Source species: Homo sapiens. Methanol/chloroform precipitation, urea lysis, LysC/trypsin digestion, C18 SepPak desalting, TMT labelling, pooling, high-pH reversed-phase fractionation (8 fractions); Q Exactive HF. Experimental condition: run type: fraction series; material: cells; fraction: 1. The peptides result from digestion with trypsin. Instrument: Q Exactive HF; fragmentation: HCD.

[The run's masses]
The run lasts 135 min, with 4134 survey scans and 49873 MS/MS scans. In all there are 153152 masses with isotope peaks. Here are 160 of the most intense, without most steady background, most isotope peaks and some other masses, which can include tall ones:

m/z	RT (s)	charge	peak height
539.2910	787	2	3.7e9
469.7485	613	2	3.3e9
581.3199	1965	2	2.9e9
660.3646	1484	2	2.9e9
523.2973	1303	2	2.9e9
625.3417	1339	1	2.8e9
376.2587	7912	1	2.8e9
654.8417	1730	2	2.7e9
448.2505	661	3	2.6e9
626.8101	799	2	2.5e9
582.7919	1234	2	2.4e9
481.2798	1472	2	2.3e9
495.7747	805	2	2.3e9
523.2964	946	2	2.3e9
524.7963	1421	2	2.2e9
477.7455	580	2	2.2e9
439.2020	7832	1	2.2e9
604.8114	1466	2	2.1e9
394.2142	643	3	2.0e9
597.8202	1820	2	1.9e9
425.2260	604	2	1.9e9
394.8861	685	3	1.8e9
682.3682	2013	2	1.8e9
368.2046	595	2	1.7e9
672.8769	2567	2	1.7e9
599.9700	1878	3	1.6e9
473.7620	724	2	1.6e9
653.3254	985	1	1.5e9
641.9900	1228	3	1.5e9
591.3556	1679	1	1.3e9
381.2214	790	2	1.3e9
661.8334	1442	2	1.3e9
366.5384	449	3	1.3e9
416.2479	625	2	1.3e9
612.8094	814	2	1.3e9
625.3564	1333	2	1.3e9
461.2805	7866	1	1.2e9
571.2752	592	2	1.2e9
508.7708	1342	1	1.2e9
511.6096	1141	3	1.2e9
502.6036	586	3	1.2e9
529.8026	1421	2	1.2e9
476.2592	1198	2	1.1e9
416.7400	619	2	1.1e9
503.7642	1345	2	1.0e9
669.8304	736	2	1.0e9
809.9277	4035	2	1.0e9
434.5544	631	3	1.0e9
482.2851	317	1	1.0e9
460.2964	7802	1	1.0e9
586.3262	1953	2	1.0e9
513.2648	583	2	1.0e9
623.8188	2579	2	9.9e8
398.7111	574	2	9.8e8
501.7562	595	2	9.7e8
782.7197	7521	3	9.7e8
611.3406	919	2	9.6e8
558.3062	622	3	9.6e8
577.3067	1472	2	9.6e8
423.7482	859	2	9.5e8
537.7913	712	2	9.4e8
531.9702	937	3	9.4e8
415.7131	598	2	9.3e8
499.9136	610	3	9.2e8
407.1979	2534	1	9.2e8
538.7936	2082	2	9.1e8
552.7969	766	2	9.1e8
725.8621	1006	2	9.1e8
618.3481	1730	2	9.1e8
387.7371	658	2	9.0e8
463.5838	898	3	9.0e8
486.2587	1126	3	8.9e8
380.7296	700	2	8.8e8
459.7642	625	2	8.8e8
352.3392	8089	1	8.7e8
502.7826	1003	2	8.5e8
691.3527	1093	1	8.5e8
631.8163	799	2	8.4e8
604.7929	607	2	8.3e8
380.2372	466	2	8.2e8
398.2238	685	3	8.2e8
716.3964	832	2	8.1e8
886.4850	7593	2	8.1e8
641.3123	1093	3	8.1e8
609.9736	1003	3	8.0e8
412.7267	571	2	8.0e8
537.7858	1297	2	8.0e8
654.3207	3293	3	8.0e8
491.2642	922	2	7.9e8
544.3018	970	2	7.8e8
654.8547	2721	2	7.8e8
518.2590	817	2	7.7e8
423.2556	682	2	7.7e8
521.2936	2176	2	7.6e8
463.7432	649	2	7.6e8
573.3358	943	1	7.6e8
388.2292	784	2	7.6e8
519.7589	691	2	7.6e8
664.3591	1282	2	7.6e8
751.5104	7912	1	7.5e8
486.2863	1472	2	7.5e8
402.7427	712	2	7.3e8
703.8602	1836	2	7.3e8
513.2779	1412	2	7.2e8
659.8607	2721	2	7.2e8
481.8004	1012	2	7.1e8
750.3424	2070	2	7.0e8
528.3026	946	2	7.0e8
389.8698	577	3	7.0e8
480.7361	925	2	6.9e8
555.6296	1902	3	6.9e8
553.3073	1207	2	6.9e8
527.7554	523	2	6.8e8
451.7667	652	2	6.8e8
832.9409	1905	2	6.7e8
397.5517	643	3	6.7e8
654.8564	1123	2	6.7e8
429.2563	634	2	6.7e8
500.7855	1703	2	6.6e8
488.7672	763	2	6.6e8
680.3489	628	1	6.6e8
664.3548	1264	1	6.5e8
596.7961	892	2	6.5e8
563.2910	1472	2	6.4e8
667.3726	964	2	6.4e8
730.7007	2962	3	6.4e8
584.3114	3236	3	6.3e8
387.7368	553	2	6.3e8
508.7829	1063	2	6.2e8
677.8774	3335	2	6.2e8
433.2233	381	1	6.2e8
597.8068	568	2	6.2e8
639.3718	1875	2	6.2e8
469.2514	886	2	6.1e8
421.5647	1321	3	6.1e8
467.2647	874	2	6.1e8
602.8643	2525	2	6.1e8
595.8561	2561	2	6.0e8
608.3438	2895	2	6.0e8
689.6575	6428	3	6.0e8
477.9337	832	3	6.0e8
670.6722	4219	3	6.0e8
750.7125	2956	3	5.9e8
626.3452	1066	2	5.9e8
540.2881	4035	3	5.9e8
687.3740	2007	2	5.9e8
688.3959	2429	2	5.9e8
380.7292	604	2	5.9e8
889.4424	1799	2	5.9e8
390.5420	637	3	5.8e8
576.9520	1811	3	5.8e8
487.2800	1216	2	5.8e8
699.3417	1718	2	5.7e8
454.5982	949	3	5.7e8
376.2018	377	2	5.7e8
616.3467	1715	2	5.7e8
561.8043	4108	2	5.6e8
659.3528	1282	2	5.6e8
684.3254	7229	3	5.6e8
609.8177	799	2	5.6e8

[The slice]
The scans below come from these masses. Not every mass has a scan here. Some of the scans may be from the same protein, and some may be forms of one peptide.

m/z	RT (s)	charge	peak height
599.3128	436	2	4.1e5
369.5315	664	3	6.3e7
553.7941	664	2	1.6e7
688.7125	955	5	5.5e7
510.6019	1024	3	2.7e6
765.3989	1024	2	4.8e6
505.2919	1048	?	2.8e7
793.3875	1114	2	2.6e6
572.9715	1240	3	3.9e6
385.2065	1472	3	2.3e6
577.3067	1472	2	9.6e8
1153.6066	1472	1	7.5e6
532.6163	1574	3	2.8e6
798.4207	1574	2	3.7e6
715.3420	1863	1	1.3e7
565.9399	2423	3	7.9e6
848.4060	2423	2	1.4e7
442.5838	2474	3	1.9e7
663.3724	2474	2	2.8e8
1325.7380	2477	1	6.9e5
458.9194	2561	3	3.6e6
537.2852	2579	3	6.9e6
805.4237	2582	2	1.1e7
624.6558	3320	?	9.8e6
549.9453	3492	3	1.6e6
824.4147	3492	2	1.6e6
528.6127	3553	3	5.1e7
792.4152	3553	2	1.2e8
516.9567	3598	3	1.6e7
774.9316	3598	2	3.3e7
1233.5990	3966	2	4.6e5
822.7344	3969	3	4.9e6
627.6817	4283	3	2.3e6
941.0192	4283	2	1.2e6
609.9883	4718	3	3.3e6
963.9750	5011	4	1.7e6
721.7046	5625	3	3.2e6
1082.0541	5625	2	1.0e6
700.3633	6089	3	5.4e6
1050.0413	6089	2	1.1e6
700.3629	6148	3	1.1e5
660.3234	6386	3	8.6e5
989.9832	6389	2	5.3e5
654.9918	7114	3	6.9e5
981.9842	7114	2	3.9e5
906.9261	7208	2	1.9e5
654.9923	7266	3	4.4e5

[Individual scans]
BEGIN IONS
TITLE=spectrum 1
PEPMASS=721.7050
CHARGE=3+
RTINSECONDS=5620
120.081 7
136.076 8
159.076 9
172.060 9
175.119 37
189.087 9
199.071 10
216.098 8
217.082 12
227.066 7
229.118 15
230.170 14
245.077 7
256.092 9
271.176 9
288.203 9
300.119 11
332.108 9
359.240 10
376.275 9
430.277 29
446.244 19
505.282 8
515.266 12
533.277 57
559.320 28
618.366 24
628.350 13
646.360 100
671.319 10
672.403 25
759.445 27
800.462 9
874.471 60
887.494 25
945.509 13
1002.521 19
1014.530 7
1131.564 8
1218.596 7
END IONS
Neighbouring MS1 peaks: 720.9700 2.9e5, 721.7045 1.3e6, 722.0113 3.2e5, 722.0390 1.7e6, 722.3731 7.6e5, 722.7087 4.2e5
Top candidate: [TMT6plex]-SESLIDASEDSQLEAAIR
How sure: very strong
Source protein: UBX domain-containing protein 7 (UBXN7, O94888)
Peak labels:
ion	m/z
b4	646.360
b6	874.471
b3	533.277
y1	175.119
y4	430.277
y5	559.320
b5	759.445
y6	672.403
y8	887.494
a4	618.366
b2	446.244
y9	1002.521
internal ID	229.118
whole tag	230.170
b4-H2O	628.350
b7	945.509
b3-H2O	515.266
internal ES	217.082
y3	359.240
internal ES-H2O	199.071
y2-NH3	271.176
y2	288.203
internal AS	159.076
internal ES-CO	189.087
y7	800.462
internal SED	332.108
a3	505.282
internal SQ	216.098
y10	1131.564
b8-H2O	1014.530
y11	1218.596
internal ED	245.077
internal ED-H2O	227.066

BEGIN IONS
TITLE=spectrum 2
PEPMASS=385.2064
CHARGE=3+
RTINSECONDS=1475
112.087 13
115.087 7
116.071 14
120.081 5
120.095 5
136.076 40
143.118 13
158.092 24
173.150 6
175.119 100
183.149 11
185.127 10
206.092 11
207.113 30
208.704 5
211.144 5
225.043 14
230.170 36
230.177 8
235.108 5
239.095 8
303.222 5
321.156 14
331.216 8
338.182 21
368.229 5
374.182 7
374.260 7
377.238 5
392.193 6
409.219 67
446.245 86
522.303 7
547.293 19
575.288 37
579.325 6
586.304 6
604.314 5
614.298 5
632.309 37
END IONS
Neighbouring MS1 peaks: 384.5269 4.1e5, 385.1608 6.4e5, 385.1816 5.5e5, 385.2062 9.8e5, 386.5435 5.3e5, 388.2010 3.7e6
Top candidate: [TMT6plex]-TDEGIAYR
How sure: very strong
Source protein: Peroxiredoxin-2 (PRDX2, P32119)
Peak labels:
ion	m/z
y1	175.119
b2	446.245
y3	409.219
Y immonium	136.076
b4	632.309
b3	575.288
whole tag	230.170
internal AY-CO	207.113
y1-NH3	158.092
y2	338.182
a3	547.293
y2-NH3	321.156
R-NH3 immonium	112.087
internal IA	185.127
b1	331.216
y4	522.303
y3-NH3	392.193
y5	579.325
a4	604.314
a1	303.222
internal AY	235.108
b4-H2O	614.298

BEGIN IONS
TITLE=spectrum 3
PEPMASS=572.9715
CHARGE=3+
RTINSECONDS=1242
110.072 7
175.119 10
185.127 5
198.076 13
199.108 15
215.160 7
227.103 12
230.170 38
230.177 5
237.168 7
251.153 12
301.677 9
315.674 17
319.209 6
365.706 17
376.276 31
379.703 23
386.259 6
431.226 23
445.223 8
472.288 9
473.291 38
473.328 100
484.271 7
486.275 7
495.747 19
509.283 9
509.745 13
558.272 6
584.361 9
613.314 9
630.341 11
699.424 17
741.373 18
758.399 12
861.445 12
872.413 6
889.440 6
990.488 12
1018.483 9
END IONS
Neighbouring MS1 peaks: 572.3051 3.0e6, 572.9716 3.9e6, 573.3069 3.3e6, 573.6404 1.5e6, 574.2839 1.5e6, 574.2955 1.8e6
Top candidate: [TMT6plex]-RDEQMEPEPK[TMT6plex]
How sure: very strong
Source protein: Pentatricopeptide repeat-containing protein 1, mitochondrial (PTCD1, O75127)
Peak labels:
ion	m/z
y2	473.328
whole tag	230.170
y1	376.276
b4++	379.703
b4-NH3	741.373
b3++	315.674
y4	699.424
internal EP-CO	199.108
b6++	509.745
internal EP	227.103
a6	990.488
b2++	251.153
b4	758.399
a5	861.445
b3	630.341
b6	1018.483
b3-NH3	613.314
y3-H2O	584.361
b5++	445.223
b2-NH3	484.271
y2++	237.168
b7++	558.272
b5-NH3	872.413
b5	889.440

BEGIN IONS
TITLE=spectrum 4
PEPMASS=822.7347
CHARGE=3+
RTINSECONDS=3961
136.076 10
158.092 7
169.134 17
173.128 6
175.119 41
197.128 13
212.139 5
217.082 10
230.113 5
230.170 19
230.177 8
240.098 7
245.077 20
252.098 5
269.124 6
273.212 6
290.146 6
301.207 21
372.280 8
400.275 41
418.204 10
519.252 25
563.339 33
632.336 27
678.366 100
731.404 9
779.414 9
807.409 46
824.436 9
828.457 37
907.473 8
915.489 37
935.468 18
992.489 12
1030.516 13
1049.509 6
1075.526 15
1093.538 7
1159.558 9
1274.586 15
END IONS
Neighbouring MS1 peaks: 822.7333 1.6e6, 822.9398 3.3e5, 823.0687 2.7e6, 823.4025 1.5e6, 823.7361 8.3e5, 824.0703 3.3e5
Top candidate: [TMT6plex]-AVYDEQGTVDEDSPVLTQDR
How sure: very strong
Source protein: DnaJ homolog subfamily C member 9 (DNAJC9, Q8WXX5)
Peak labels:
ion	m/z
b4	678.366
b5	807.409
y1	175.119
b2	400.275
y7	828.457
y8	915.489
b3	563.339
y5	632.336
y4	519.252
b1	301.207
internal DE	245.077
whole tag	230.170
b6	935.468
internal PV-CO	169.134
y11	1274.586
b8-H2O	1075.526
internal PV	197.128
y9	1030.516
b7	992.489
Y immonium	136.076
y3	418.204
internal DE-CO	217.082
a5	779.414
y10	1159.558
y6	731.404
a2	372.280
a6	907.473
b8	1093.538
y1-NH3	158.092
a1	273.212
y2	290.146
internal TQ	230.113

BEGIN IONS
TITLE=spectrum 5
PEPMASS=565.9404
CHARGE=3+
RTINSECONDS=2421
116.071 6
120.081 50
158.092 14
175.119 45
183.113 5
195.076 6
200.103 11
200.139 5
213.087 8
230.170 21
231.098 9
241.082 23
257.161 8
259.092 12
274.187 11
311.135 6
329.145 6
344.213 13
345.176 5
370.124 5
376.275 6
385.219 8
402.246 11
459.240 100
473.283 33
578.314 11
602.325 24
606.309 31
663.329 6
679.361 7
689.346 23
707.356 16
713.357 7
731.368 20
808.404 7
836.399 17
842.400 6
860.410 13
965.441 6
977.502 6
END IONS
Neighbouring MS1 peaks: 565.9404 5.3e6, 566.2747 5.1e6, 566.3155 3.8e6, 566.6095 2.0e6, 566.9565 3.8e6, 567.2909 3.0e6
Top candidate: [TMT6plex]-NDFTEEEEAQVR
How sure: very strong
Source protein: S-phase kinase-associated protein 1 (SKP1, P63208)
Peak labels:
ion	m/z
b2	459.240
F immonium	120.081
y1	175.119
y4	473.283
b3	606.309
y5	602.325
internal EE-H2O	241.082
b4-H2O	689.346
whole tag	230.170
y6	731.368
b5	836.399
b4	707.356
y1-NH3	158.092
b1	344.213
y7	860.410
internal EE	259.092
y3	402.246
internal AQ	200.103
y2	274.187
a3	578.314
internal TE	231.098
y2-NH3	257.161
internal TE-H2O	213.087
y3-NH3	385.219
a4	679.361
a5	808.404
y6-H2O	713.357
b6	965.441
internal EAQ	329.145
y7-H2O	842.400
internal EAQ-H2O	311.135

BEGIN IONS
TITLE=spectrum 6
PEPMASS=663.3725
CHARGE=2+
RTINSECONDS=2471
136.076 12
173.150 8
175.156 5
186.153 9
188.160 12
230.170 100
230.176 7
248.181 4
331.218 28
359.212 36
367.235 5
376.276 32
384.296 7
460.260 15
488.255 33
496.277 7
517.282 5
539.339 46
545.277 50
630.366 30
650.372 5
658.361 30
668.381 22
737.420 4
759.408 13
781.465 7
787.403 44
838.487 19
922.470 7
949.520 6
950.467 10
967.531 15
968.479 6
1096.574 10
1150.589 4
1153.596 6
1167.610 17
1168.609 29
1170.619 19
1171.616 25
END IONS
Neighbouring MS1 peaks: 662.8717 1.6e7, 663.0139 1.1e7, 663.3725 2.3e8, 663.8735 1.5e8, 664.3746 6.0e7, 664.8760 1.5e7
Top candidate: [TMT6plex]-EEGIEYK[TMT6plex]
How sure: very strong
Source protein: Dihydrolipoyl dehydrogenase, mitochondrial (DLD, P09622)
Peak labels:
ion	m/z
whole tag	230.170
b3	545.277
y2	539.339
b5	787.403
b1	359.212
b2	488.255
y1	376.276
b4	658.361
a4	630.366
a1	331.218
y3	668.381
y5	838.487
y6	967.531
a2	460.260
a5	759.408
Y immonium	136.076
b6	950.467
a6	922.470
y4	781.465
y6-H2O	949.520
y3-H2O	650.372
a3	517.282

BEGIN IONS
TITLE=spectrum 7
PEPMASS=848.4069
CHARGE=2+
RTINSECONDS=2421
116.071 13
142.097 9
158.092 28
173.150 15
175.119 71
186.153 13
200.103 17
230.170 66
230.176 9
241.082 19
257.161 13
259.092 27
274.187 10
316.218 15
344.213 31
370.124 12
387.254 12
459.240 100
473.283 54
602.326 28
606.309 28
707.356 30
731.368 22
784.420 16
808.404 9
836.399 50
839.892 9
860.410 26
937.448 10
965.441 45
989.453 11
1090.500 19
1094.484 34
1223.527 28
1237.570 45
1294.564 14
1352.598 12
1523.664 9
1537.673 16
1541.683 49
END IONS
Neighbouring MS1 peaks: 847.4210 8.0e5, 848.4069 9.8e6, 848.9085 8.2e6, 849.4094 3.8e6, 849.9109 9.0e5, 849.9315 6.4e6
Same neutral mass as scan 5, in a different charge state and at about the same time. Recurring here: scan 5's b5, b6, y1, y2, y4, y5, y6 and y7.
Top candidate: [TMT6plex]-NDFTEEEEAQVR
How sure: very strong
Source protein: S-phase kinase-associated protein 1 (SKP1, P63208)
Peak labels:
ion	m/z
b2	459.240
y1	175.119
whole tag	230.170
y4	473.283
b5	836.399
y10	1237.570
b6	965.441
b7	1094.484
b1	344.213
b4	707.356
y1-NH3	158.092
y5	602.326
b3	606.309
b8	1223.527
internal EE	259.092
y7	860.410
y6	731.368
y9	1090.500
internal EE-H2O	241.082
internal AQ	200.103
a1	316.218
b9	1294.564
y2-NH3	257.161
y11	1352.598
y8	989.453
a6	937.448
y2	274.187
a5	808.404
precursor-NH3++	839.892

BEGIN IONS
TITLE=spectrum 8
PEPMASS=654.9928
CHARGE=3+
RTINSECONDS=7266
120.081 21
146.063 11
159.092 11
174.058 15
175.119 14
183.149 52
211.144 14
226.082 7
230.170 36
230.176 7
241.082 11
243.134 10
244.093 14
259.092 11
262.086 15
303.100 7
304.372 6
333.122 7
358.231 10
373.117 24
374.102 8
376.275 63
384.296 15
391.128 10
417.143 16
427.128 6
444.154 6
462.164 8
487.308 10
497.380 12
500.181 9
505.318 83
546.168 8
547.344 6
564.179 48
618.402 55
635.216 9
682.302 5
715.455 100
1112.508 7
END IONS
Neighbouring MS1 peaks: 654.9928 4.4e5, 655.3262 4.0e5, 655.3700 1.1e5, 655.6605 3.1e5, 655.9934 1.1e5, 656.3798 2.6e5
Top candidate: [Acetyl]-MENM[Oxidation]AEEELLPLEK[TMT6plex]
How sure: very strong
Source protein: tRNA (guanine(27)-N(2))-dimethyltransferase (TRMT1L, Q7Z2T5)
Peak labels:
ion	m/z
y4	715.455
y2	505.318
y1	376.275
y3	618.402
internal LP-CO	183.149
b4	564.179
whole tag	230.170
internal ENM[Oxidation]-H2O	373.117
b3	417.143
b1	174.058
internal NM[Oxidation]	262.086
internal EN	244.093
internal LP	211.144
internal EE	259.092
internal EE-H2O	241.082
a1	146.063
internal EL	243.134
y4++	358.231
y2-H2O	487.308
internal ENM[Oxidation]	391.128
b4-CH4SO	500.181
b5	635.216
b4-H2O	546.168
internal ENM[Oxidation]A	462.164
b2	303.100
internal EN-H2O	226.082
internal NM[Oxidation]A	333.122

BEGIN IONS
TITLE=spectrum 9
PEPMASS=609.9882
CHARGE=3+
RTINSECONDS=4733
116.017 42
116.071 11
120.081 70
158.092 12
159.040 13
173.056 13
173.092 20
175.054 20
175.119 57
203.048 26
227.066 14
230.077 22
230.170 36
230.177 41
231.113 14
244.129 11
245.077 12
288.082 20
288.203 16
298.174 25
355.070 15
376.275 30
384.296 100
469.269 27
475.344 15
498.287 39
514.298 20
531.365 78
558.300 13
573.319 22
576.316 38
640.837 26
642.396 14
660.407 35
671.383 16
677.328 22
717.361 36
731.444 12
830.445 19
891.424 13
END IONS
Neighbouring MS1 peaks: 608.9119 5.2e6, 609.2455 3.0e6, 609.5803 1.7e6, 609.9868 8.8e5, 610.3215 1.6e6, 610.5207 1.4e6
Top candidate: [TMT6plex]-ERPPLDVDEMLER
How sure: strong
Source protein: NACHT, LRR and PYD domains-containing protein 2 (NLRP2, Q9NX02)
Peak labels:
ion	m/z
y1	175.119
b2-NH3	498.287
b8++	576.316
whole tag	230.170
b6++	469.269
b9++	640.837
b3-NH3++	298.174
y5	677.328
y7	891.424
y1-NH3	158.092

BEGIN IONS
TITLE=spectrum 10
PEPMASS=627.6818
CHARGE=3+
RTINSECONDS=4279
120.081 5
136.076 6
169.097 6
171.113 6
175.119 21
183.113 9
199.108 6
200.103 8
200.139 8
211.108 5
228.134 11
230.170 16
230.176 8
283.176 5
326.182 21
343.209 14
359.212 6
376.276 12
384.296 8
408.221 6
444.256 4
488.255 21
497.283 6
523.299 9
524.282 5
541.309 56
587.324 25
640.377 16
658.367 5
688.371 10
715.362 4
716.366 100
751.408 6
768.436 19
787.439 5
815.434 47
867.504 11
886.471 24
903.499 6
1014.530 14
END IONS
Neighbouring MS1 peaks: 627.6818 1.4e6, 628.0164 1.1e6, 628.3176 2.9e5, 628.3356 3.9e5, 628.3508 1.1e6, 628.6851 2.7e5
Top candidate: [TMT6plex]-EEVEVAQVQVPTPAR
How sure: very strong
Source protein: tRNA (guanine(27)-N(2))-dimethyltransferase (TRMT1L, Q7Z2T5)
Peak labels:
ion	m/z
b4	716.366
y5	541.309
b5	815.434
b3	587.324
b6	886.471
b2	488.255
y1	175.119
y3-NH3	326.182
y7	768.436
whole tag	230.170
y6	640.377
b7	1014.530
y3	343.209
internal QV	228.134
y8	867.504
a4	688.371
y5-H2O	523.299
internal AQ	200.103
internal QV-CO	200.139
internal VA	171.113
y7-NH3	751.408
internal PT	199.108
b1	359.212
internal PA	169.097
a5	787.439
y5-NH3	524.282
y4	444.256

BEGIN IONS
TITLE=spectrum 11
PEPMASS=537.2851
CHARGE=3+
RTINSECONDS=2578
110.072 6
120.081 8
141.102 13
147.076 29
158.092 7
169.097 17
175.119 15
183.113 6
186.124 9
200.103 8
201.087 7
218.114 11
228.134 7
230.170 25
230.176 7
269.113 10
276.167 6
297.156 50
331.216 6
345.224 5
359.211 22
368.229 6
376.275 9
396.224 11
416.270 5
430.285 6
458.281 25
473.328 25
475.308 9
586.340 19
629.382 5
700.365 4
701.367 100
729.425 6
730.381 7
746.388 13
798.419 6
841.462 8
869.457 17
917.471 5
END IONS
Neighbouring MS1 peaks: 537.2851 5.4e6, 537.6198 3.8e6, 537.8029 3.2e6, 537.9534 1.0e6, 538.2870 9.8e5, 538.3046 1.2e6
Top candidate: [TMT6plex]-EVQDPAPAQVQAQ
How sure: very strong
Source protein: Isoform 4 of Large ribosomal subunit protein mL43 (MRPL43, Q8N983-4)
Peak labels:
ion	m/z
b4	701.367
internal PAQ	297.156
y1	147.076
whole tag	230.170
b2	458.281
b1	359.211
b3	586.340
b6	869.457
internal PA	169.097
internal PA-CO	141.102
internal PAQV	396.224
y2	218.114
a6	841.462
y2-H2O	200.103
y2-NH3	201.087
internal VQ	228.134
a1	331.216
a2	430.285
b5	798.419

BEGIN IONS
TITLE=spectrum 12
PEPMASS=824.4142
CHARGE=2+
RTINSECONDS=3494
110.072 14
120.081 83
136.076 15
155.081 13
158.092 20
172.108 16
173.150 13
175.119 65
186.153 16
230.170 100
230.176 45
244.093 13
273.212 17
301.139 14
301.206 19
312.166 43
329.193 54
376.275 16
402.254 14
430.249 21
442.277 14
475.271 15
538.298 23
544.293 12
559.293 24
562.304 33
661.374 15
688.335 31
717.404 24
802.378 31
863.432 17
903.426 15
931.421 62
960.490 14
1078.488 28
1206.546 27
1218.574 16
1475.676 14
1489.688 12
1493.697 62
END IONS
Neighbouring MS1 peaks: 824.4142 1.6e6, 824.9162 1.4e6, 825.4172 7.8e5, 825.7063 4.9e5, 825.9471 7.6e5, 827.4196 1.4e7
Top candidate: [TMT6plex]-AEEENEFQIPGR
How sure: very strong
Source protein: Spartin (SPART, Q8N0X7)
Peak labels:
ion	m/z
whole tag	230.170
F immonium	120.081
y1	175.119
b6	931.421
y3	329.193
y3-NH3	312.166
b5	802.378
b4	688.335
b7	1078.488
b8	1206.546
b3	559.293
y6	717.404
b2	430.249
y1-NH3	158.092
b1	301.206
a1	273.212
y10	1218.574
a6	903.426
y4	442.277
y8	960.490
a2	402.254
internal EN	244.093
internal PG	155.081

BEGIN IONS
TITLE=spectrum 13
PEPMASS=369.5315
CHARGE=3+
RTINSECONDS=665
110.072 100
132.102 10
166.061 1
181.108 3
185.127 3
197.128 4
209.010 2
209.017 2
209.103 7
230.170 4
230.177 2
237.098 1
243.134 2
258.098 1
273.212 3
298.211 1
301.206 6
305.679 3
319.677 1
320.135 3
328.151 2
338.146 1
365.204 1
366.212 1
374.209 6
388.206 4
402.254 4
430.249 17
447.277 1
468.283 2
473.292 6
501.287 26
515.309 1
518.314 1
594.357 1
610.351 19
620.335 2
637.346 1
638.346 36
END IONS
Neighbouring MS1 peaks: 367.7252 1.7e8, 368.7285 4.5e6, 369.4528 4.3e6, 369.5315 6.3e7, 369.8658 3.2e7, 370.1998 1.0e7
Top candidate: [TMT6plex]-AEAHHAEL
How sure: very strong
Source protein: Stromal cell-derived factor 2 (SDF2, Q99470)
Peak labels:
ion	m/z
H immonium	110.072
b4	638.346
b3	501.287
a4	610.351
b2	430.249
y1	132.102
internal AH	209.103
a3	473.292
b1	301.206
whole tag	230.170
a2	402.254
b5++	388.206
internal AH-CO	181.108
a1	273.212
internal EAH-H2O	320.135
y2-H2O	243.134
b4-H2O	620.335
b4++	319.677
internal EAH	338.146

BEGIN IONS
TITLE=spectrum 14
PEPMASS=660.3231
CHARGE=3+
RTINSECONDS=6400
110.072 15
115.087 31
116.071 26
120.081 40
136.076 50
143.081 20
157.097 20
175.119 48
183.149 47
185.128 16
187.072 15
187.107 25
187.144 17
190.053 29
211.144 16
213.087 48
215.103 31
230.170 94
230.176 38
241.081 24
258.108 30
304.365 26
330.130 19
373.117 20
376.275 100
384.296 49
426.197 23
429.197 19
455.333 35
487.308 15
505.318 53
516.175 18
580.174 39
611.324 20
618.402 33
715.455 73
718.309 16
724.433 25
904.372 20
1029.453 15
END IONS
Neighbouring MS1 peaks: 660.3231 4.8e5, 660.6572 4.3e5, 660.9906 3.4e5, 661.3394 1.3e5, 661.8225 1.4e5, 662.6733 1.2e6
Compared with scan 8, this peptide measures about 15.99 Da heavier. The peaks in common include that scan's y1, y2, y3 and y4. Moved by the same mass: that scan's b1 to 190.053, b4 to 580.174.
Top candidate: [Acetyl]-M[Oxidation]ENM[Oxidation]AEEELLPLEK[TMT6plex]
How sure: strong
Source protein: tRNA (guanine(27)-N(2))-dimethyltransferase (TRMT1L, Q7Z2T5)
Peak labels:
ion	m/z
y1	376.275
whole tag	230.170
y4	715.455
y2	505.318
b4	580.174
y3	618.402
b1	190.053
internal AEE	330.130
b4-CH4SO	516.175
y2-H2O	487.308

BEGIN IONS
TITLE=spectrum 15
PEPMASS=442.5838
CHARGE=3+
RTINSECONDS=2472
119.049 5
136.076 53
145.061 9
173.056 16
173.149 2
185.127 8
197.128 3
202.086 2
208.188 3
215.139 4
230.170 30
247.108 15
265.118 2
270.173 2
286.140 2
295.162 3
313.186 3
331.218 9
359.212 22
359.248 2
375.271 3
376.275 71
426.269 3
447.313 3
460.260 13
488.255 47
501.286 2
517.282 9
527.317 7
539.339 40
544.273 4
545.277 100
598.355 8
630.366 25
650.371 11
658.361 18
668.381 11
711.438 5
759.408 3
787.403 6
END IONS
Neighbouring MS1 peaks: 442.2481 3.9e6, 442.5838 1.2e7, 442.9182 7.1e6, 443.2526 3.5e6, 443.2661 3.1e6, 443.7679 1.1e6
Same neutral mass as scan 6, at another charge and at about the same time. The peaks in common include that scan's b1, b2, b3, b4, b5, y1, y2 and y3.
Top candidate: [TMT6plex]-EEGIEYK[TMT6plex]
How sure: very strong
Source protein: Dihydrolipoyl dehydrogenase, mitochondrial (DLD, P09622)
Peak labels:
ion	m/z
b3	545.277
y1	376.275
Y immonium	136.076
b2	488.255
y2	539.339
whole tag	230.170
a4	630.366
b1	359.212
b4	658.361
a2	460.260
y3-H2O	650.371
y3	668.381
a1	331.218
a3	517.282
b5	787.403
a5	759.408
y1-NH3	359.248
y2++	270.173

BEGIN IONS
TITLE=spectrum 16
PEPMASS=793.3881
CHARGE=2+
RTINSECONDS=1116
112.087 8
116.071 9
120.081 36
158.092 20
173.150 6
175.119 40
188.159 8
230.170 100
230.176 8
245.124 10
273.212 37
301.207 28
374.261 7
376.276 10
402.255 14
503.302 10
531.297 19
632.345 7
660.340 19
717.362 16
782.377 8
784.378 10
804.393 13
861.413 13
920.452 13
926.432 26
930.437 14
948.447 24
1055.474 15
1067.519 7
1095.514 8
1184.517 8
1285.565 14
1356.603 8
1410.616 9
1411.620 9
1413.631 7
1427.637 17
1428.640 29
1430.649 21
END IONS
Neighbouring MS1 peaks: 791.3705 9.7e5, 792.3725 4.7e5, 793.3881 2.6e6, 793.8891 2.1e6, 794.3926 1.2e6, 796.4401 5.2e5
Top candidate: [TMT6plex]-ATEEGSGSFTQSR
How sure: very strong
Source protein: Semaphorin-4G (SEMA4G, Q9NTN9)
Peak labels:
ion	m/z
whole tag	230.170
y1	175.119
a1	273.212
F immonium	120.081
b1	301.207
y9	926.432
b8	948.447
y1-NH3	158.092
b4	660.340
b3	531.297
b5	717.362
y10	1055.474
b8-H2O	930.437
b2	402.255
y12	1285.565
b7	861.413
b6	804.393
a8	920.452
precursor-H2O++	784.378
y2-NH3	245.124
a3	503.302
y11	1184.517
R-NH3 immonium	112.087
b9	1095.514
y7	782.377
a2	374.261
a4	632.345
a9	1067.519

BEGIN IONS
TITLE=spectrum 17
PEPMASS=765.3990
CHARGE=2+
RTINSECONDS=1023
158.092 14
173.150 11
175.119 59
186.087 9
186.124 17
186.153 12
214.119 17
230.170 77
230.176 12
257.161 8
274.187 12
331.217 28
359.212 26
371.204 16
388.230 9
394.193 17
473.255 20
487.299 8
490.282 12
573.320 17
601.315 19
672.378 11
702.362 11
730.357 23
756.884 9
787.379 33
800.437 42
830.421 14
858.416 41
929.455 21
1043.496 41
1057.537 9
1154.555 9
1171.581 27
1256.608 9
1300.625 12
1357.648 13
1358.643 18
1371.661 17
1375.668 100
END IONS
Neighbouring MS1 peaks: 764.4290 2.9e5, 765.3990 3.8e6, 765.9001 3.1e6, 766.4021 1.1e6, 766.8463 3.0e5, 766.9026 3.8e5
Top candidate: [TMT6plex]-ENQEGAANVNVR
How sure: very strong
Source protein: Spartin (SPART, Q8N0X7)
Peak labels:
ion	m/z
whole tag	230.170
y1	175.119
y8	800.437
b6	858.416
b8	1043.496
b5	787.379
a1	331.217
y11	1171.581
b1	359.212
b4	730.357
b7	929.455
b2	473.255
b3	601.315
internal NV-CO	186.124
internal NV	214.119
a3	573.320
y3-NH3	371.204
y1-NH3	158.092
a6	830.421
y2	274.187
a4	702.362
y6	672.378
internal AN	186.087
y10	1057.537
precursor-NH3++	756.884
y11-NH3	1154.555
y3	388.230
b10	1256.608
y2-NH3	257.161
y4	487.299

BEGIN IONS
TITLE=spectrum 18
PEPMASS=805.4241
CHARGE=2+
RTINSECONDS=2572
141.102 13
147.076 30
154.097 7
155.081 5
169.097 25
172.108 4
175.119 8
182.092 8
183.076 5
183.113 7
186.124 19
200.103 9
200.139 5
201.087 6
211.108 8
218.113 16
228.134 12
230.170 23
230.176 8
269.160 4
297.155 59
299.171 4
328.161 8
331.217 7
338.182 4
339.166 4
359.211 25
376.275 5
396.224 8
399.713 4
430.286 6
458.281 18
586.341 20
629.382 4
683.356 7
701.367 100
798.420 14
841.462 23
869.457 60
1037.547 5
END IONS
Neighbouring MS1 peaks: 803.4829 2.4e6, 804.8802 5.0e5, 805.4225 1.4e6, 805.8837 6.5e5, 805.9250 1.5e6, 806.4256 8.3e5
Same neutral mass as scan 11, in a different charge state and at about the same time. Recurring here: that scan's b1, b2, b3, b4, b5, b6, y1 and y2.
Top candidate: [TMT6plex]-EVQDPAPAQVQAQ
How sure: very strong
Source protein: Isoform 4 of Large ribosomal subunit protein mL43 (MRPL43, Q8N983-4)
Peak labels:
ion	m/z
b4	701.367
b6	869.457
internal PAQ	297.155
y1	147.076
internal PA	169.097
b1	359.211
whole tag	230.170
a6	841.462
b3	586.341
b2	458.281
y2	218.113
b5	798.420
internal PA-CO	141.102
internal VQ	228.134
y2-H2O	200.103
y3-H2O	328.161
internal PAQV	396.224
a1	331.217
b4-H2O	683.356
y2-NH3	201.087
a2	430.286
internal VQ-CO	200.139
b8	1037.547
internal AQV	299.171

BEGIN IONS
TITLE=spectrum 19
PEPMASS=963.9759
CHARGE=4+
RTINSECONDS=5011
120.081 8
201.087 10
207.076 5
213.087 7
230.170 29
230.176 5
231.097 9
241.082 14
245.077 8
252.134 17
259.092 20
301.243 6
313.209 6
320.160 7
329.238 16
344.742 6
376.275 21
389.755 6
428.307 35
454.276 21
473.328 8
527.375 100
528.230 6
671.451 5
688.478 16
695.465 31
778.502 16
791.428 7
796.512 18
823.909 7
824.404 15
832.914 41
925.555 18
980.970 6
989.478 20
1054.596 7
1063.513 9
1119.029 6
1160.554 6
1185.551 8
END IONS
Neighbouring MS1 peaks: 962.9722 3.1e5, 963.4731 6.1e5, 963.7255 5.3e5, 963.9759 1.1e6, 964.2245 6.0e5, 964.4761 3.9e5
Top candidate: [TMT6plex]-VVVPATEEEAEVDEFPTDGEMSAQEEDRRK[TMT6plex] picked at isotope +2
How sure: strong
Source protein: Pescadillo homolog (PES1, O00541)
Peak labels:
ion	m/z
b3	527.375
y12++	832.914
b2	428.307
b5	695.465
whole tag	230.170
y1	376.275
y15++	989.478
internal EE	259.092
b7	925.555
b6	796.512
y3	688.478
b6-H2O	778.502
b1	329.238
y12-NH3++	824.404
internal EE-H2O	241.082
internal EA	201.087
internal TE	231.097
F immonium	120.081
internal DE	245.077
internal TE-H2O	213.087
b8	1054.596
y12-H2O++	823.909
y15-NH3++	980.970
internal RR	313.209
a1	301.243
y17-NH3++	1119.029
internal PATEE	528.230
y3++	344.742
y3-NH3	671.451

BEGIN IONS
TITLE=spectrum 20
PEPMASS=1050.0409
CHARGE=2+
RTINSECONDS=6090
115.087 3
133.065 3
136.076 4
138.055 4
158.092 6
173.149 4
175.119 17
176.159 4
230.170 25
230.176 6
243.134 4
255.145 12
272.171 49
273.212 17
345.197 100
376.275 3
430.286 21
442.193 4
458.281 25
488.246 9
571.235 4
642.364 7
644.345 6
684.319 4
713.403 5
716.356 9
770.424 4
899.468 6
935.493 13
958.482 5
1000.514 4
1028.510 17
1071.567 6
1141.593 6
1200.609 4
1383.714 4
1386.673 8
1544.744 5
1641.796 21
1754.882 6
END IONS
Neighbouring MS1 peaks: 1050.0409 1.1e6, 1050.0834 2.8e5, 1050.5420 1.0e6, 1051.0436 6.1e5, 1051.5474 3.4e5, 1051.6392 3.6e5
Top candidate: [TMT6plex]-DLPSAGEEILEVESEPR
How sure: very strong
Source protein: Translation initiation factor IF-2, mitochondrial (MTIF2, P46199)
Peak labels:
ion	m/z
b1	345.197
y2	272.171
whole tag	230.170
b2	458.281
y15	1641.796
a2	430.286
y1	175.119
b8	1028.510
y2-NH3	255.145
y4	488.246
y6	716.356
y12	1386.673
b4	642.364
b9	1141.593
y9	1071.567
y16	1754.882
y1-NH3	158.092
b7	899.468
b5	713.403
y8	958.482
y14	1544.744
b6	770.424
y10	1200.609
b11	1383.714
internal PSAGEE	571.235
internal EI	243.134
a8	1000.514
internal PSAGE	442.193

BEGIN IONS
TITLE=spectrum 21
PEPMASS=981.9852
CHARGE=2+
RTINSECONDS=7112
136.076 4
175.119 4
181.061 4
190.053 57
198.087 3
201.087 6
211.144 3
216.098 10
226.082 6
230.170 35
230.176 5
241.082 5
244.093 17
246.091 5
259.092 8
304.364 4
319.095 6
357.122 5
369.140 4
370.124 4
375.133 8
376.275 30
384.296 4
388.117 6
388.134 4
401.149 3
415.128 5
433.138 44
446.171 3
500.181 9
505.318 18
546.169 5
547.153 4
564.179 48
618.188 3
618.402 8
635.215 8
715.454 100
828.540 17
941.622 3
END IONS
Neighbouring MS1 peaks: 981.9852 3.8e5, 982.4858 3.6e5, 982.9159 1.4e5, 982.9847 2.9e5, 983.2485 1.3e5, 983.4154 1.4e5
The same neutral mass as scan 8, in a different charge state, but 3 min earlier. A modification may sit on another residue here, which would move the fragments between the two sites. Recurring here: that scan's b4, b5, y1, y2, y3 and y4.
Top candidate: [Acetyl]-M[Oxidation]ENMAEEELLPLEK[TMT6plex]
How sure: very strong
Source protein: tRNA (guanine(27)-N(2))-dimethyltransferase (TRMT1L, Q7Z2T5)
Peak labels:
ion	m/z
y4	715.454
b1	190.053
b4	564.179
b3	433.138
whole tag	230.170
y1	376.275
y2	505.318
internal EN	244.093
y5	828.540
internal EN-CO	216.098
b4-CH4SO	500.181
b5	635.215
internal EE	259.092
y3	618.402
internal ENM	375.133
internal EN-H2O	226.082
b2	319.095
internal AE	201.087
internal EE-H2O	241.082
b4-H2O	546.169
b3-H2O	415.128
internal NM	246.091
internal ENM-H2O	357.122
b4-NH3	547.153
b3-CH4SO	369.140
internal EEE-H2O	370.124
internal EEE	388.134
b5-NH3	618.188
internal LP	211.144
y6	941.622
internal ENMA	446.171

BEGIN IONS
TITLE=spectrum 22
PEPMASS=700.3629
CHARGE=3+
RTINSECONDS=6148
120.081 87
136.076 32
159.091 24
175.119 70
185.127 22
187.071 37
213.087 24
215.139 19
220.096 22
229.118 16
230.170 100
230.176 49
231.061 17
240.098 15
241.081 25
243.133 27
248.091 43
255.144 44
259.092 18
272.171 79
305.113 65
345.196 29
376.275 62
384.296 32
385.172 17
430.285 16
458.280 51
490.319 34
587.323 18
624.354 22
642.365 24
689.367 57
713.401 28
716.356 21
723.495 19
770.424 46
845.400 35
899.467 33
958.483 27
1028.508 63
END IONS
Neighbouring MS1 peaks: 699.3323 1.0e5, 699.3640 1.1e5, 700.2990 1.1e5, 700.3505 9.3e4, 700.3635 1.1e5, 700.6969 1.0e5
The same neutral mass as scan 20, at another charge. The peaks in common include scan 20's b5, b6, b7, b8, y1, y2, y6 and y8.
Top candidate: [TMT6plex]-DLPSAGEEILEVESEPR
How sure: very strong
Source protein: Translation initiation factor IF-2, mitochondrial (MTIF2, P46199)
Peak labels:
ion	m/z
whole tag	230.170
y2	272.171
y1	175.119
b8	1028.508
b2	458.280
b6	770.424
y2-NH3	255.144
internal GE	187.071
y7	845.400
b7	899.467
b1	345.196
b5	713.401
internal EI	243.133
y8	958.483
internal EE-H2O	241.081
b4	642.365
b4-H2O	624.354
y6	716.356
internal EI-CO	215.139
internal EE	259.092
a2	430.285
internal EV	229.118

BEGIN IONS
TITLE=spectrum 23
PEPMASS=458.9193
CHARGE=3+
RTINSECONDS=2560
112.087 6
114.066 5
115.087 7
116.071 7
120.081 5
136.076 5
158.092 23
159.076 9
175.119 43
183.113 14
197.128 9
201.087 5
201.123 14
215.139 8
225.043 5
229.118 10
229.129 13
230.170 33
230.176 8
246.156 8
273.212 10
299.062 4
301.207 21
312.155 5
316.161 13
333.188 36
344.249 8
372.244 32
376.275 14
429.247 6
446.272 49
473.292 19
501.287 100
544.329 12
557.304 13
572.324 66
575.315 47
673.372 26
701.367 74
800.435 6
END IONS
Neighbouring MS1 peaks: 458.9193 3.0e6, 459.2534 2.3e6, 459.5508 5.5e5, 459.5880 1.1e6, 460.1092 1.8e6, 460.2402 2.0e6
Top candidate: [TMT6plex]-AAEAEVELSAR
How sure: very strong
Source protein: Aldehyde dehydrogenase family 16 member A1 (ALDH16A1, Q8IZ83)
Peak labels:
ion	m/z
b3	501.287
b5	701.367
b4	572.324
y4	446.272
y5	575.315
y1	175.119
y3	333.188
whole tag	230.170
b2	372.244
a5	673.372
y1-NH3	158.092
b1	301.207
a3	473.292
internal LS	201.123
internal LS-H2O	183.113
y2-NH3	229.129
y5-H2O	557.304
y3-NH3	316.161
a4	544.329
internal EV	229.118
a1	273.212
internal SA	159.076
a2	344.249
y2	246.156
y4-NH3	429.247
b6	800.435
R-NH3 immonium	112.087
internal AE	201.087

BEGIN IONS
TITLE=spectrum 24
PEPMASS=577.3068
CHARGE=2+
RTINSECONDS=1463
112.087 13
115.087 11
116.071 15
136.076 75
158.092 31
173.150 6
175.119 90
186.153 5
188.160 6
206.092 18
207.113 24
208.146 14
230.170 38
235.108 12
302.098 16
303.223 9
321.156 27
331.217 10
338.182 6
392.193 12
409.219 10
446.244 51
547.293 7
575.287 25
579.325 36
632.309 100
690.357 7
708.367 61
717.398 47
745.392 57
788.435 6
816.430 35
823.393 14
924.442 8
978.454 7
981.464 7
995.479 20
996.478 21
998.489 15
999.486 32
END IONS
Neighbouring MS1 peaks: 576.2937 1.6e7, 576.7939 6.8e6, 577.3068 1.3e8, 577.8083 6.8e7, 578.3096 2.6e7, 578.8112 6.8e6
The same neutral mass as scan 2, at another charge and at about the same time. Shared peaks include scan 2's b1, b2, b3, b4, y1, y2, y3 and y5.
Top candidate: [TMT6plex]-TDEGIAYR
How sure: very strong
Source protein: Peroxiredoxin-2 (PRDX2, P32119)
Peak labels:
ion	m/z
b4	632.309
y1	175.119
Y immonium	136.076
y6	708.367
b5	745.392
b2	446.244
a5	717.398
whole tag	230.170
y5	579.325
b6	816.430
y1-NH3	158.092
y2-NH3	321.156
b3	575.287
internal AY-CO	207.113
internal DEG	302.098
y7	823.393
R-NH3 immonium	112.087
internal AY	235.108
y3-NH3	392.193
b1	331.217
y3	409.219
a1	303.223
y6-H2O	690.357
a3	547.293
y2	338.182
a6	788.435

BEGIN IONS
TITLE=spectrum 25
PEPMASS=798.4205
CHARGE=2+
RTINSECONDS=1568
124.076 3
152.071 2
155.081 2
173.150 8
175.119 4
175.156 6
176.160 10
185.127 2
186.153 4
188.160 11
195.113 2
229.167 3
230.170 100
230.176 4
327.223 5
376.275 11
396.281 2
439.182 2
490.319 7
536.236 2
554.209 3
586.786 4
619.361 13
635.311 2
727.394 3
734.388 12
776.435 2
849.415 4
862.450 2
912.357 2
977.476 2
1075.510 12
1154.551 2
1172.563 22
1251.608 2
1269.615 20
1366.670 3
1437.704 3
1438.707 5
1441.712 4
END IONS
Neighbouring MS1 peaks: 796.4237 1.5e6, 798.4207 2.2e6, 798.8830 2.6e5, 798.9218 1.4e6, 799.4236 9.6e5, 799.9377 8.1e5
Top candidate: [TMT6plex]-PPPPEDDENK[TMT6plex]
How sure: very strong
Source protein: S-phase kinase-associated protein 1 (SKP1, P63208)
Peak labels:
ion	m/z
whole tag	230.170
y8	1172.563
y9	1269.615
y3	619.361
y7	1075.510
y4	734.388
y1	376.275
y2	490.319
b1	327.223
y5	849.415
y8++	586.786
internal PPEDD	554.209
b6	862.450
b7	977.476
a2	396.281
internal PPED	439.182
y8-H2O	1154.551
y9-H2O	1251.608
internal PPPED	536.236
y9++	635.311

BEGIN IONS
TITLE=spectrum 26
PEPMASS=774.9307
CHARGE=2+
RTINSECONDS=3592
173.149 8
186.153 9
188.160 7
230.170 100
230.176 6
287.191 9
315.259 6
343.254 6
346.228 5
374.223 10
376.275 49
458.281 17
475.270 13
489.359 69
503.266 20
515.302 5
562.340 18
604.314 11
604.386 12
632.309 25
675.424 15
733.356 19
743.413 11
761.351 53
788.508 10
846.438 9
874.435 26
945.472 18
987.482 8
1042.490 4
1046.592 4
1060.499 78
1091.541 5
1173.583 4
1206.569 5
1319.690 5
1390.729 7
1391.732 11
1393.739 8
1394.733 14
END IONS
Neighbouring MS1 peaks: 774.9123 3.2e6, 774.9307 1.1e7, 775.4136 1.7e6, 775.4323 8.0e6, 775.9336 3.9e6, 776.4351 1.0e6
Top candidate: [TMT6plex]-GSEEELADIK[TMT6plex]
How sure: very strong
Source protein: DnaJ homolog subfamily C member 9 (DNAJC9, Q8WXX5)
Peak labels:
ion	m/z
whole tag	230.170
b8	1060.499
y2	489.359
b5	761.351
y1	376.275
b6	874.435
b4	632.309
b3	503.266
a5	733.356
b7	945.472
y4	675.424
a3	475.270
y3	604.386
a4	604.314
b2	374.223
y5	788.508
b1	287.191
a6	846.438
a2	346.228
y7	1046.592
b9	1173.583
b8-H2O	1042.490
Apparently also in the isolation window: [TMT6plex]-LDGLDEDGEK[TMT6plex]/2 at m/z 774.91, with b2 458.281, b3 515.302, y3 562.340, b5 743.413, b7 987.482, y8 1091.541, y9 1206.569

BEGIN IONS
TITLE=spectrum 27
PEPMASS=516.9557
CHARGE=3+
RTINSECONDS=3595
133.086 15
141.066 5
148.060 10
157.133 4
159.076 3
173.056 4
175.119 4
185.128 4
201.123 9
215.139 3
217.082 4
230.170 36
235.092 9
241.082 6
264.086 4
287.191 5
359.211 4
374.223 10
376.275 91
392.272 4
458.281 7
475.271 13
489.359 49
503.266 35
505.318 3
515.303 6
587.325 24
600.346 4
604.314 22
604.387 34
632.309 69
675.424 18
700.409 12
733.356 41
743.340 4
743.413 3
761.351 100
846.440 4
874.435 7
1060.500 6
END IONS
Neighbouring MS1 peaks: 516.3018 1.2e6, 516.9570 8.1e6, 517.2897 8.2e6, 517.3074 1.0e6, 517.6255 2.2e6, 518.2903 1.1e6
Same neutral mass as scan 26, in a different charge state and at about the same time. The peaks in common include that scan's b4, b5, b6, b8, y1, y2, y3 and y4.
Top candidate: [TMT6plex]-GSEEELADIK[TMT6plex]
How sure: very strong
Source protein: DnaJ homolog subfamily C member 9 (DNAJC9, Q8WXX5)
Peak labels:
ion	m/z
b5	761.351
y1	376.275
b4	632.309
y2	489.359
a5	733.356
whole tag	230.170
b3	503.266
y3	604.387
a4	604.314
y4	675.424
a3	475.271
b2	374.223
b6	874.435
b8	1060.500
b1	287.191
b5-H2O	743.340
a6	846.440
internal SE	217.082
internal LA	185.128
internal LA-CO	157.133

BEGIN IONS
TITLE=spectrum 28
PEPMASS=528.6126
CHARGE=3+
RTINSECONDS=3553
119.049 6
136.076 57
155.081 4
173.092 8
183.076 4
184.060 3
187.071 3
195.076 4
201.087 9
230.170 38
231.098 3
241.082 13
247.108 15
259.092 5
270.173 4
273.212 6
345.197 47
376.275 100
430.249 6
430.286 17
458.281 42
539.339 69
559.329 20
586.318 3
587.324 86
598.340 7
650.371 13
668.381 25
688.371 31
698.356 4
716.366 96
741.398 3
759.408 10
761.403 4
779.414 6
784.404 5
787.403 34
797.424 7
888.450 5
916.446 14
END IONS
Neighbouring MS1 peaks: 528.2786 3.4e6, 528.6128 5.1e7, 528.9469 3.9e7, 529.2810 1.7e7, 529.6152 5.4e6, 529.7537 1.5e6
Top candidate: [TMT6plex]-DLEEAEEYK[TMT6plex]
How sure: very strong
Source protein: Tubulin-specific chaperone A (TBCA, O75347)
Peak labels:
ion	m/z
y1	376.275
b4	716.366
b3	587.324
y2	539.339
Y immonium	136.076
b1	345.197
b2	458.281
whole tag	230.170
b5	787.403
a4	688.371
y3	668.381
a3	559.329
a2	430.286
b6	916.446
internal EE-H2O	241.082
y3-H2O	650.371
a5	759.408
internal EA	201.087
internal EA-CO	173.092
y4	797.424
y4-H2O	779.414
internal EE	259.092
a6	888.450
b4-H2O	698.356
y2++	270.173
internal EA-H2O	183.076
internal EE-CO	231.098

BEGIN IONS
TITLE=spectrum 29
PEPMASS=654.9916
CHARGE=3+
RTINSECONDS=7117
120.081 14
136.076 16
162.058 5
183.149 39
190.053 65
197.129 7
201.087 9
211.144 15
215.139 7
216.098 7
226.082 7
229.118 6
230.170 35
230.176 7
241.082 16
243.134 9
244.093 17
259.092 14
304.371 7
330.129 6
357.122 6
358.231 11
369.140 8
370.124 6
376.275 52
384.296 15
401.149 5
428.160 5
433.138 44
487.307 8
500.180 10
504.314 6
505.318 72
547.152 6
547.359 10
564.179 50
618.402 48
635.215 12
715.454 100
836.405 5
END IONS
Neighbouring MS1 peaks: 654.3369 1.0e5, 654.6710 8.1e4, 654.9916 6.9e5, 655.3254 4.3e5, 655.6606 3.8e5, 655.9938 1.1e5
The same neutral mass as scan 21, at another charge and at about the same time. Shared peaks include scan 21's b1, b3, b4, b5, y1, y2, y3 and y4.
Top candidate: [Acetyl]-M[Oxidation]ENMAEEELLPLEK[TMT6plex]
How sure: very strong
Source protein: tRNA (guanine(27)-N(2))-dimethyltransferase (TRMT1L, Q7Z2T5)
Peak labels:
ion	m/z
y4	715.454
y2	505.318
b1	190.053
y1	376.275
b4	564.179
y3	618.402
b3	433.138
internal LP-CO	183.149
whole tag	230.170
internal EN	244.093
internal EE-H2O	241.082
internal LP	211.144
internal EE	259.092
b5	635.215
y4++	358.231
b4-CH4SO	500.180
internal EL	243.134
internal AE	201.087
b3-CH4SO	369.140
y2-H2O	487.307
internal EN-H2O	226.082
internal EN-CO	216.098
internal EL-CO	215.139
b4-NH3	547.152
internal AEE	330.129
a1	162.058

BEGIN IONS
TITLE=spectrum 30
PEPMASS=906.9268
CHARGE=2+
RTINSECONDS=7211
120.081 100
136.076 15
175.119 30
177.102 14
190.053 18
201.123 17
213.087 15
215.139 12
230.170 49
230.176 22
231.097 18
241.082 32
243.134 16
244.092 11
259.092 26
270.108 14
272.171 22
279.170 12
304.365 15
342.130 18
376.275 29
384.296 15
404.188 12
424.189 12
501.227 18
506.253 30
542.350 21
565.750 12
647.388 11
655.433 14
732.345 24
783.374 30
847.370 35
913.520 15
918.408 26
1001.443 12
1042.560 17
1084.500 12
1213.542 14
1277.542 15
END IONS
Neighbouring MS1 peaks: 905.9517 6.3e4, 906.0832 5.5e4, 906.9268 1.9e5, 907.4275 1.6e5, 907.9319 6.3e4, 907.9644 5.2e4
Top candidate: [TMT6plex]-M[Oxidation]EPEDATEEISGFL
How sure: strong
Source protein: YY1-associated protein 1 (YY1AP1, Q9H869)
Peak labels:
ion	m/z
F immonium	120.081
whole tag	230.170
b5	847.370
b2	506.253
b5-CH4SO	783.374
b6	918.408
b4	732.345
internal PED	342.130
b9	1277.542
b9-CH4SO	1213.542
y2	279.170
b8-CH4SO	1084.500
b7-H2O	1001.443

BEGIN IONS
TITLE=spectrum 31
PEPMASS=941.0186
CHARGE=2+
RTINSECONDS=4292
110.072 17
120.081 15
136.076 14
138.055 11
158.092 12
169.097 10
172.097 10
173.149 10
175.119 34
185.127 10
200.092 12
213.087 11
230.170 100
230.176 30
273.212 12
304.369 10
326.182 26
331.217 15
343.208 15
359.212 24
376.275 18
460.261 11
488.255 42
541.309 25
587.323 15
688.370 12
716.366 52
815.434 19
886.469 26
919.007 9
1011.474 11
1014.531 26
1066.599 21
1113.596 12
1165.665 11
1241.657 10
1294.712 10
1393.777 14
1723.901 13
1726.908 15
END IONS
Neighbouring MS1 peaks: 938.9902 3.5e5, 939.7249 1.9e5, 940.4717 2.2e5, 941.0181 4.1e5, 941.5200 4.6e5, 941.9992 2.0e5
Same neutral mass as scan 10, in a different charge state and at about the same time. The peaks in common include scan 10's b3, b4, b5, b6, b7, y1, y3 and y5.
Top candidate: [TMT6plex]-EEVEVAQVQVPTPAR
How sure: very strong
Source protein: tRNA (guanine(27)-N(2))-dimethyltransferase (TRMT1L, Q7Z2T5)
Peak labels:
ion	m/z
whole tag	230.170
b4	716.366
b2	488.255
y1	175.119
y3-NH3	326.182
b6	886.469
b7	1014.531
y5	541.309
b1	359.212
y10	1066.599
b5	815.434
y3	343.208
b3	587.323
a1	331.217
y13	1393.777
a4	688.370
b8	1113.596
y1-NH3	158.092
y11	1165.665
a2	460.261
b9	1241.657
y12	1294.712
internal PA	169.097

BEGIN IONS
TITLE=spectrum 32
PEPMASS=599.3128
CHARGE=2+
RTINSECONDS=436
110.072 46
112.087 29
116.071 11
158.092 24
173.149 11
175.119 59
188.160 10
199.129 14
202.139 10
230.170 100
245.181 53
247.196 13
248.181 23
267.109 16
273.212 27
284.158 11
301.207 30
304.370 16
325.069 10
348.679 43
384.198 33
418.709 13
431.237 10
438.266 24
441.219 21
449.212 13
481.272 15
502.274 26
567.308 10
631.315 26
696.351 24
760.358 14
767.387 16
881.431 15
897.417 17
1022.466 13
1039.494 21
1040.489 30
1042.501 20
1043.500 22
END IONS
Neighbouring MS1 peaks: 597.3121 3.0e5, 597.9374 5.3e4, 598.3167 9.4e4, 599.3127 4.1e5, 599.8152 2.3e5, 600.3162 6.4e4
Top candidate: [TMT6plex]-AHEEANAAR
How sure: very strong
Source protein: U4/U6 small nuclear ribonucleoprotein Prp3 (PRPF3, O43395)
Peak labels:
ion	m/z
whole tag	230.170
y1	175.119
H immonium	110.072
b4++	348.679
b5++	384.198
b1	301.207
R-NH3 immonium	112.087
a1	273.212
y5	502.274
y6	631.315
y1-NH3	158.092
b2	438.266
b4	696.351
b6++	441.219
y8	897.417
internal HE	267.109
b5	767.387
b6	881.431
y7	760.358
y8++	449.212
y4	431.237
b3	567.308

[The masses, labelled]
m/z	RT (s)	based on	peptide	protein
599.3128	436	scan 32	[TMT6plex]-AHEEANAAR	PRPF3
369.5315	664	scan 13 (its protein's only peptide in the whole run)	[TMT6plex]-AEAHHAEL	SDF2 (rests on one peptide)
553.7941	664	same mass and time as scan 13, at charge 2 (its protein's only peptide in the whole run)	[TMT6plex]-AEAHHAEL	SDF2 (rests on one peptide)
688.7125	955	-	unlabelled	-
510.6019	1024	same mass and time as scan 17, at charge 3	[TMT6plex]-ENQEGAANVNVR	SPART
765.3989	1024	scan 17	[TMT6plex]-ENQEGAANVNVR	SPART
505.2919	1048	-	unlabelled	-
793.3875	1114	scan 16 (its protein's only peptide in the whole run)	[TMT6plex]-ATEEGSGSFTQSR	SEMA4G (rests on one peptide)
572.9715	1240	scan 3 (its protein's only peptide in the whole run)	[TMT6plex]-RDEQMEPEPK[TMT6plex]	PTCD1 (rests on one peptide)
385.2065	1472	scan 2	[TMT6plex]-TDEGIAYR	PRDX2
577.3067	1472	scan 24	[TMT6plex]-TDEGIAYR	PRDX2
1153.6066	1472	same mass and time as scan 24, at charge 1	[TMT6plex]-TDEGIAYR	PRDX2
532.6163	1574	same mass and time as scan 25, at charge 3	[TMT6plex]-PPPPEDDENK[TMT6plex]	SKP1
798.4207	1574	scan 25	[TMT6plex]-PPPPEDDENK[TMT6plex]	SKP1
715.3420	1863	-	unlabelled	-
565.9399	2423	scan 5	[TMT6plex]-NDFTEEEEAQVR	SKP1
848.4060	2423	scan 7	[TMT6plex]-NDFTEEEEAQVR	SKP1
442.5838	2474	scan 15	[TMT6plex]-EEGIEYK[TMT6plex]	DLD
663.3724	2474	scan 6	[TMT6plex]-EEGIEYK[TMT6plex]	DLD
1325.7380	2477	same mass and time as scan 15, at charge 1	[TMT6plex]-EEGIEYK[TMT6plex]	DLD
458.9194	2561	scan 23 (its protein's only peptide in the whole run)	[TMT6plex]-AAEAEVELSAR	ALDH16A1 (rests on one peptide)
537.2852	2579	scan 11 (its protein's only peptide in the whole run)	[TMT6plex]-EVQDPAPAQVQAQ	MRPL43 (rests on one peptide)
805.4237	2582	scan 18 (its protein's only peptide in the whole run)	[TMT6plex]-EVQDPAPAQVQAQ	MRPL43 (rests on one peptide)
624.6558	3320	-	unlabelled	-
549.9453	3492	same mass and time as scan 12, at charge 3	[TMT6plex]-AEEENEFQIPGR	SPART
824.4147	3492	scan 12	[TMT6plex]-AEEENEFQIPGR	SPART
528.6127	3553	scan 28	[TMT6plex]-DLEEAEEYK[TMT6plex]	TBCA
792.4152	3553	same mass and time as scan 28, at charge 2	[TMT6plex]-DLEEAEEYK[TMT6plex]	TBCA
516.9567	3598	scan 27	[TMT6plex]-GSEEELADIK[TMT6plex]	DNAJC9
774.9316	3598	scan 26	[TMT6plex]-GSEEELADIK[TMT6plex]	DNAJC9
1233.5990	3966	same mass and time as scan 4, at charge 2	[TMT6plex]-AVYDEQGTVDEDSPVLTQDR	DNAJC9
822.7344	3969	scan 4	[TMT6plex]-AVYDEQGTVDEDSPVLTQDR	DNAJC9
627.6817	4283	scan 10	[TMT6plex]-EEVEVAQVQVPTPAR	TRMT1L
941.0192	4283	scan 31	[TMT6plex]-EEVEVAQVQVPTPAR	TRMT1L
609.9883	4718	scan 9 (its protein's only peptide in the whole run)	[TMT6plex]-ERPPLDVDEMLER	NLRP2 (rests on one peptide)
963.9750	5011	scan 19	[TMT6plex]-VVVPATEEEAEVDEFPTDGEMSAQEEDRRK[TMT6plex] picked at isotope +2	PES1
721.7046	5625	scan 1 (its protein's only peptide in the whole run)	[TMT6plex]-SESLIDASEDSQLEAAIR	UBXN7 (rests on one peptide)
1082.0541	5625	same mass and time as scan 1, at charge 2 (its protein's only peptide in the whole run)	[TMT6plex]-SESLIDASEDSQLEAAIR	UBXN7 (rests on one peptide)
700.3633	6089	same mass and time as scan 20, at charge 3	[TMT6plex]-DLPSAGEEILEVESEPR	MTIF2
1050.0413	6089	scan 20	[TMT6plex]-DLPSAGEEILEVESEPR	MTIF2
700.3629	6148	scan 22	[TMT6plex]-DLPSAGEEILEVESEPR	MTIF2
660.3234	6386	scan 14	[Acetyl]-M[Oxidation]ENM[Oxidation]AEEELLPLEK[TMT6plex]	TRMT1L
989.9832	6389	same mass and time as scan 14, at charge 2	[Acetyl]-M[Oxidation]ENM[Oxidation]AEEELLPLEK[TMT6plex]	TRMT1L
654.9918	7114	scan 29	[Acetyl]-M[Oxidation]ENMAEEELLPLEK[TMT6plex]	TRMT1L
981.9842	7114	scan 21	[Acetyl]-M[Oxidation]ENMAEEELLPLEK[TMT6plex]	TRMT1L
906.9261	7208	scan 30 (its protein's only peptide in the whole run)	[TMT6plex]-M[Oxidation]EPEDATEEISGFL	YY1AP1 (rests on one peptide)
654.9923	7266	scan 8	[Acetyl]-MENM[Oxidation]AEEELLPLEK[TMT6plex]	TRMT1L

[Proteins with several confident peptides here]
- Scans 4, 26 and 27: 2 peptides of DnaJ homolog subfamily C member 9 (DNAJC9, Q8WXX5). These scans cover residues 76-95 and 122-131 of its 260 residues.
- Scans 5, 7 and 25: 2 peptides of S-phase kinase-associated protein 1 (SKP1, P63208). These scans cover residues 69-78 and 143-154 of its 163 residues.
- Scans 8, 10, 14, 21, 29 and 31: 2 peptides of tRNA (guanine(27)-N(2))-dimethyltransferase (TRMT1L, Q7Z2T5). These scans cover residues 1-29 of its 733 residues.
- Scans 12 and 17: 2 peptides of Spartin (SPART, Q8N0X7). These scans cover residues 342-353 and 637-648 of its 666 residues.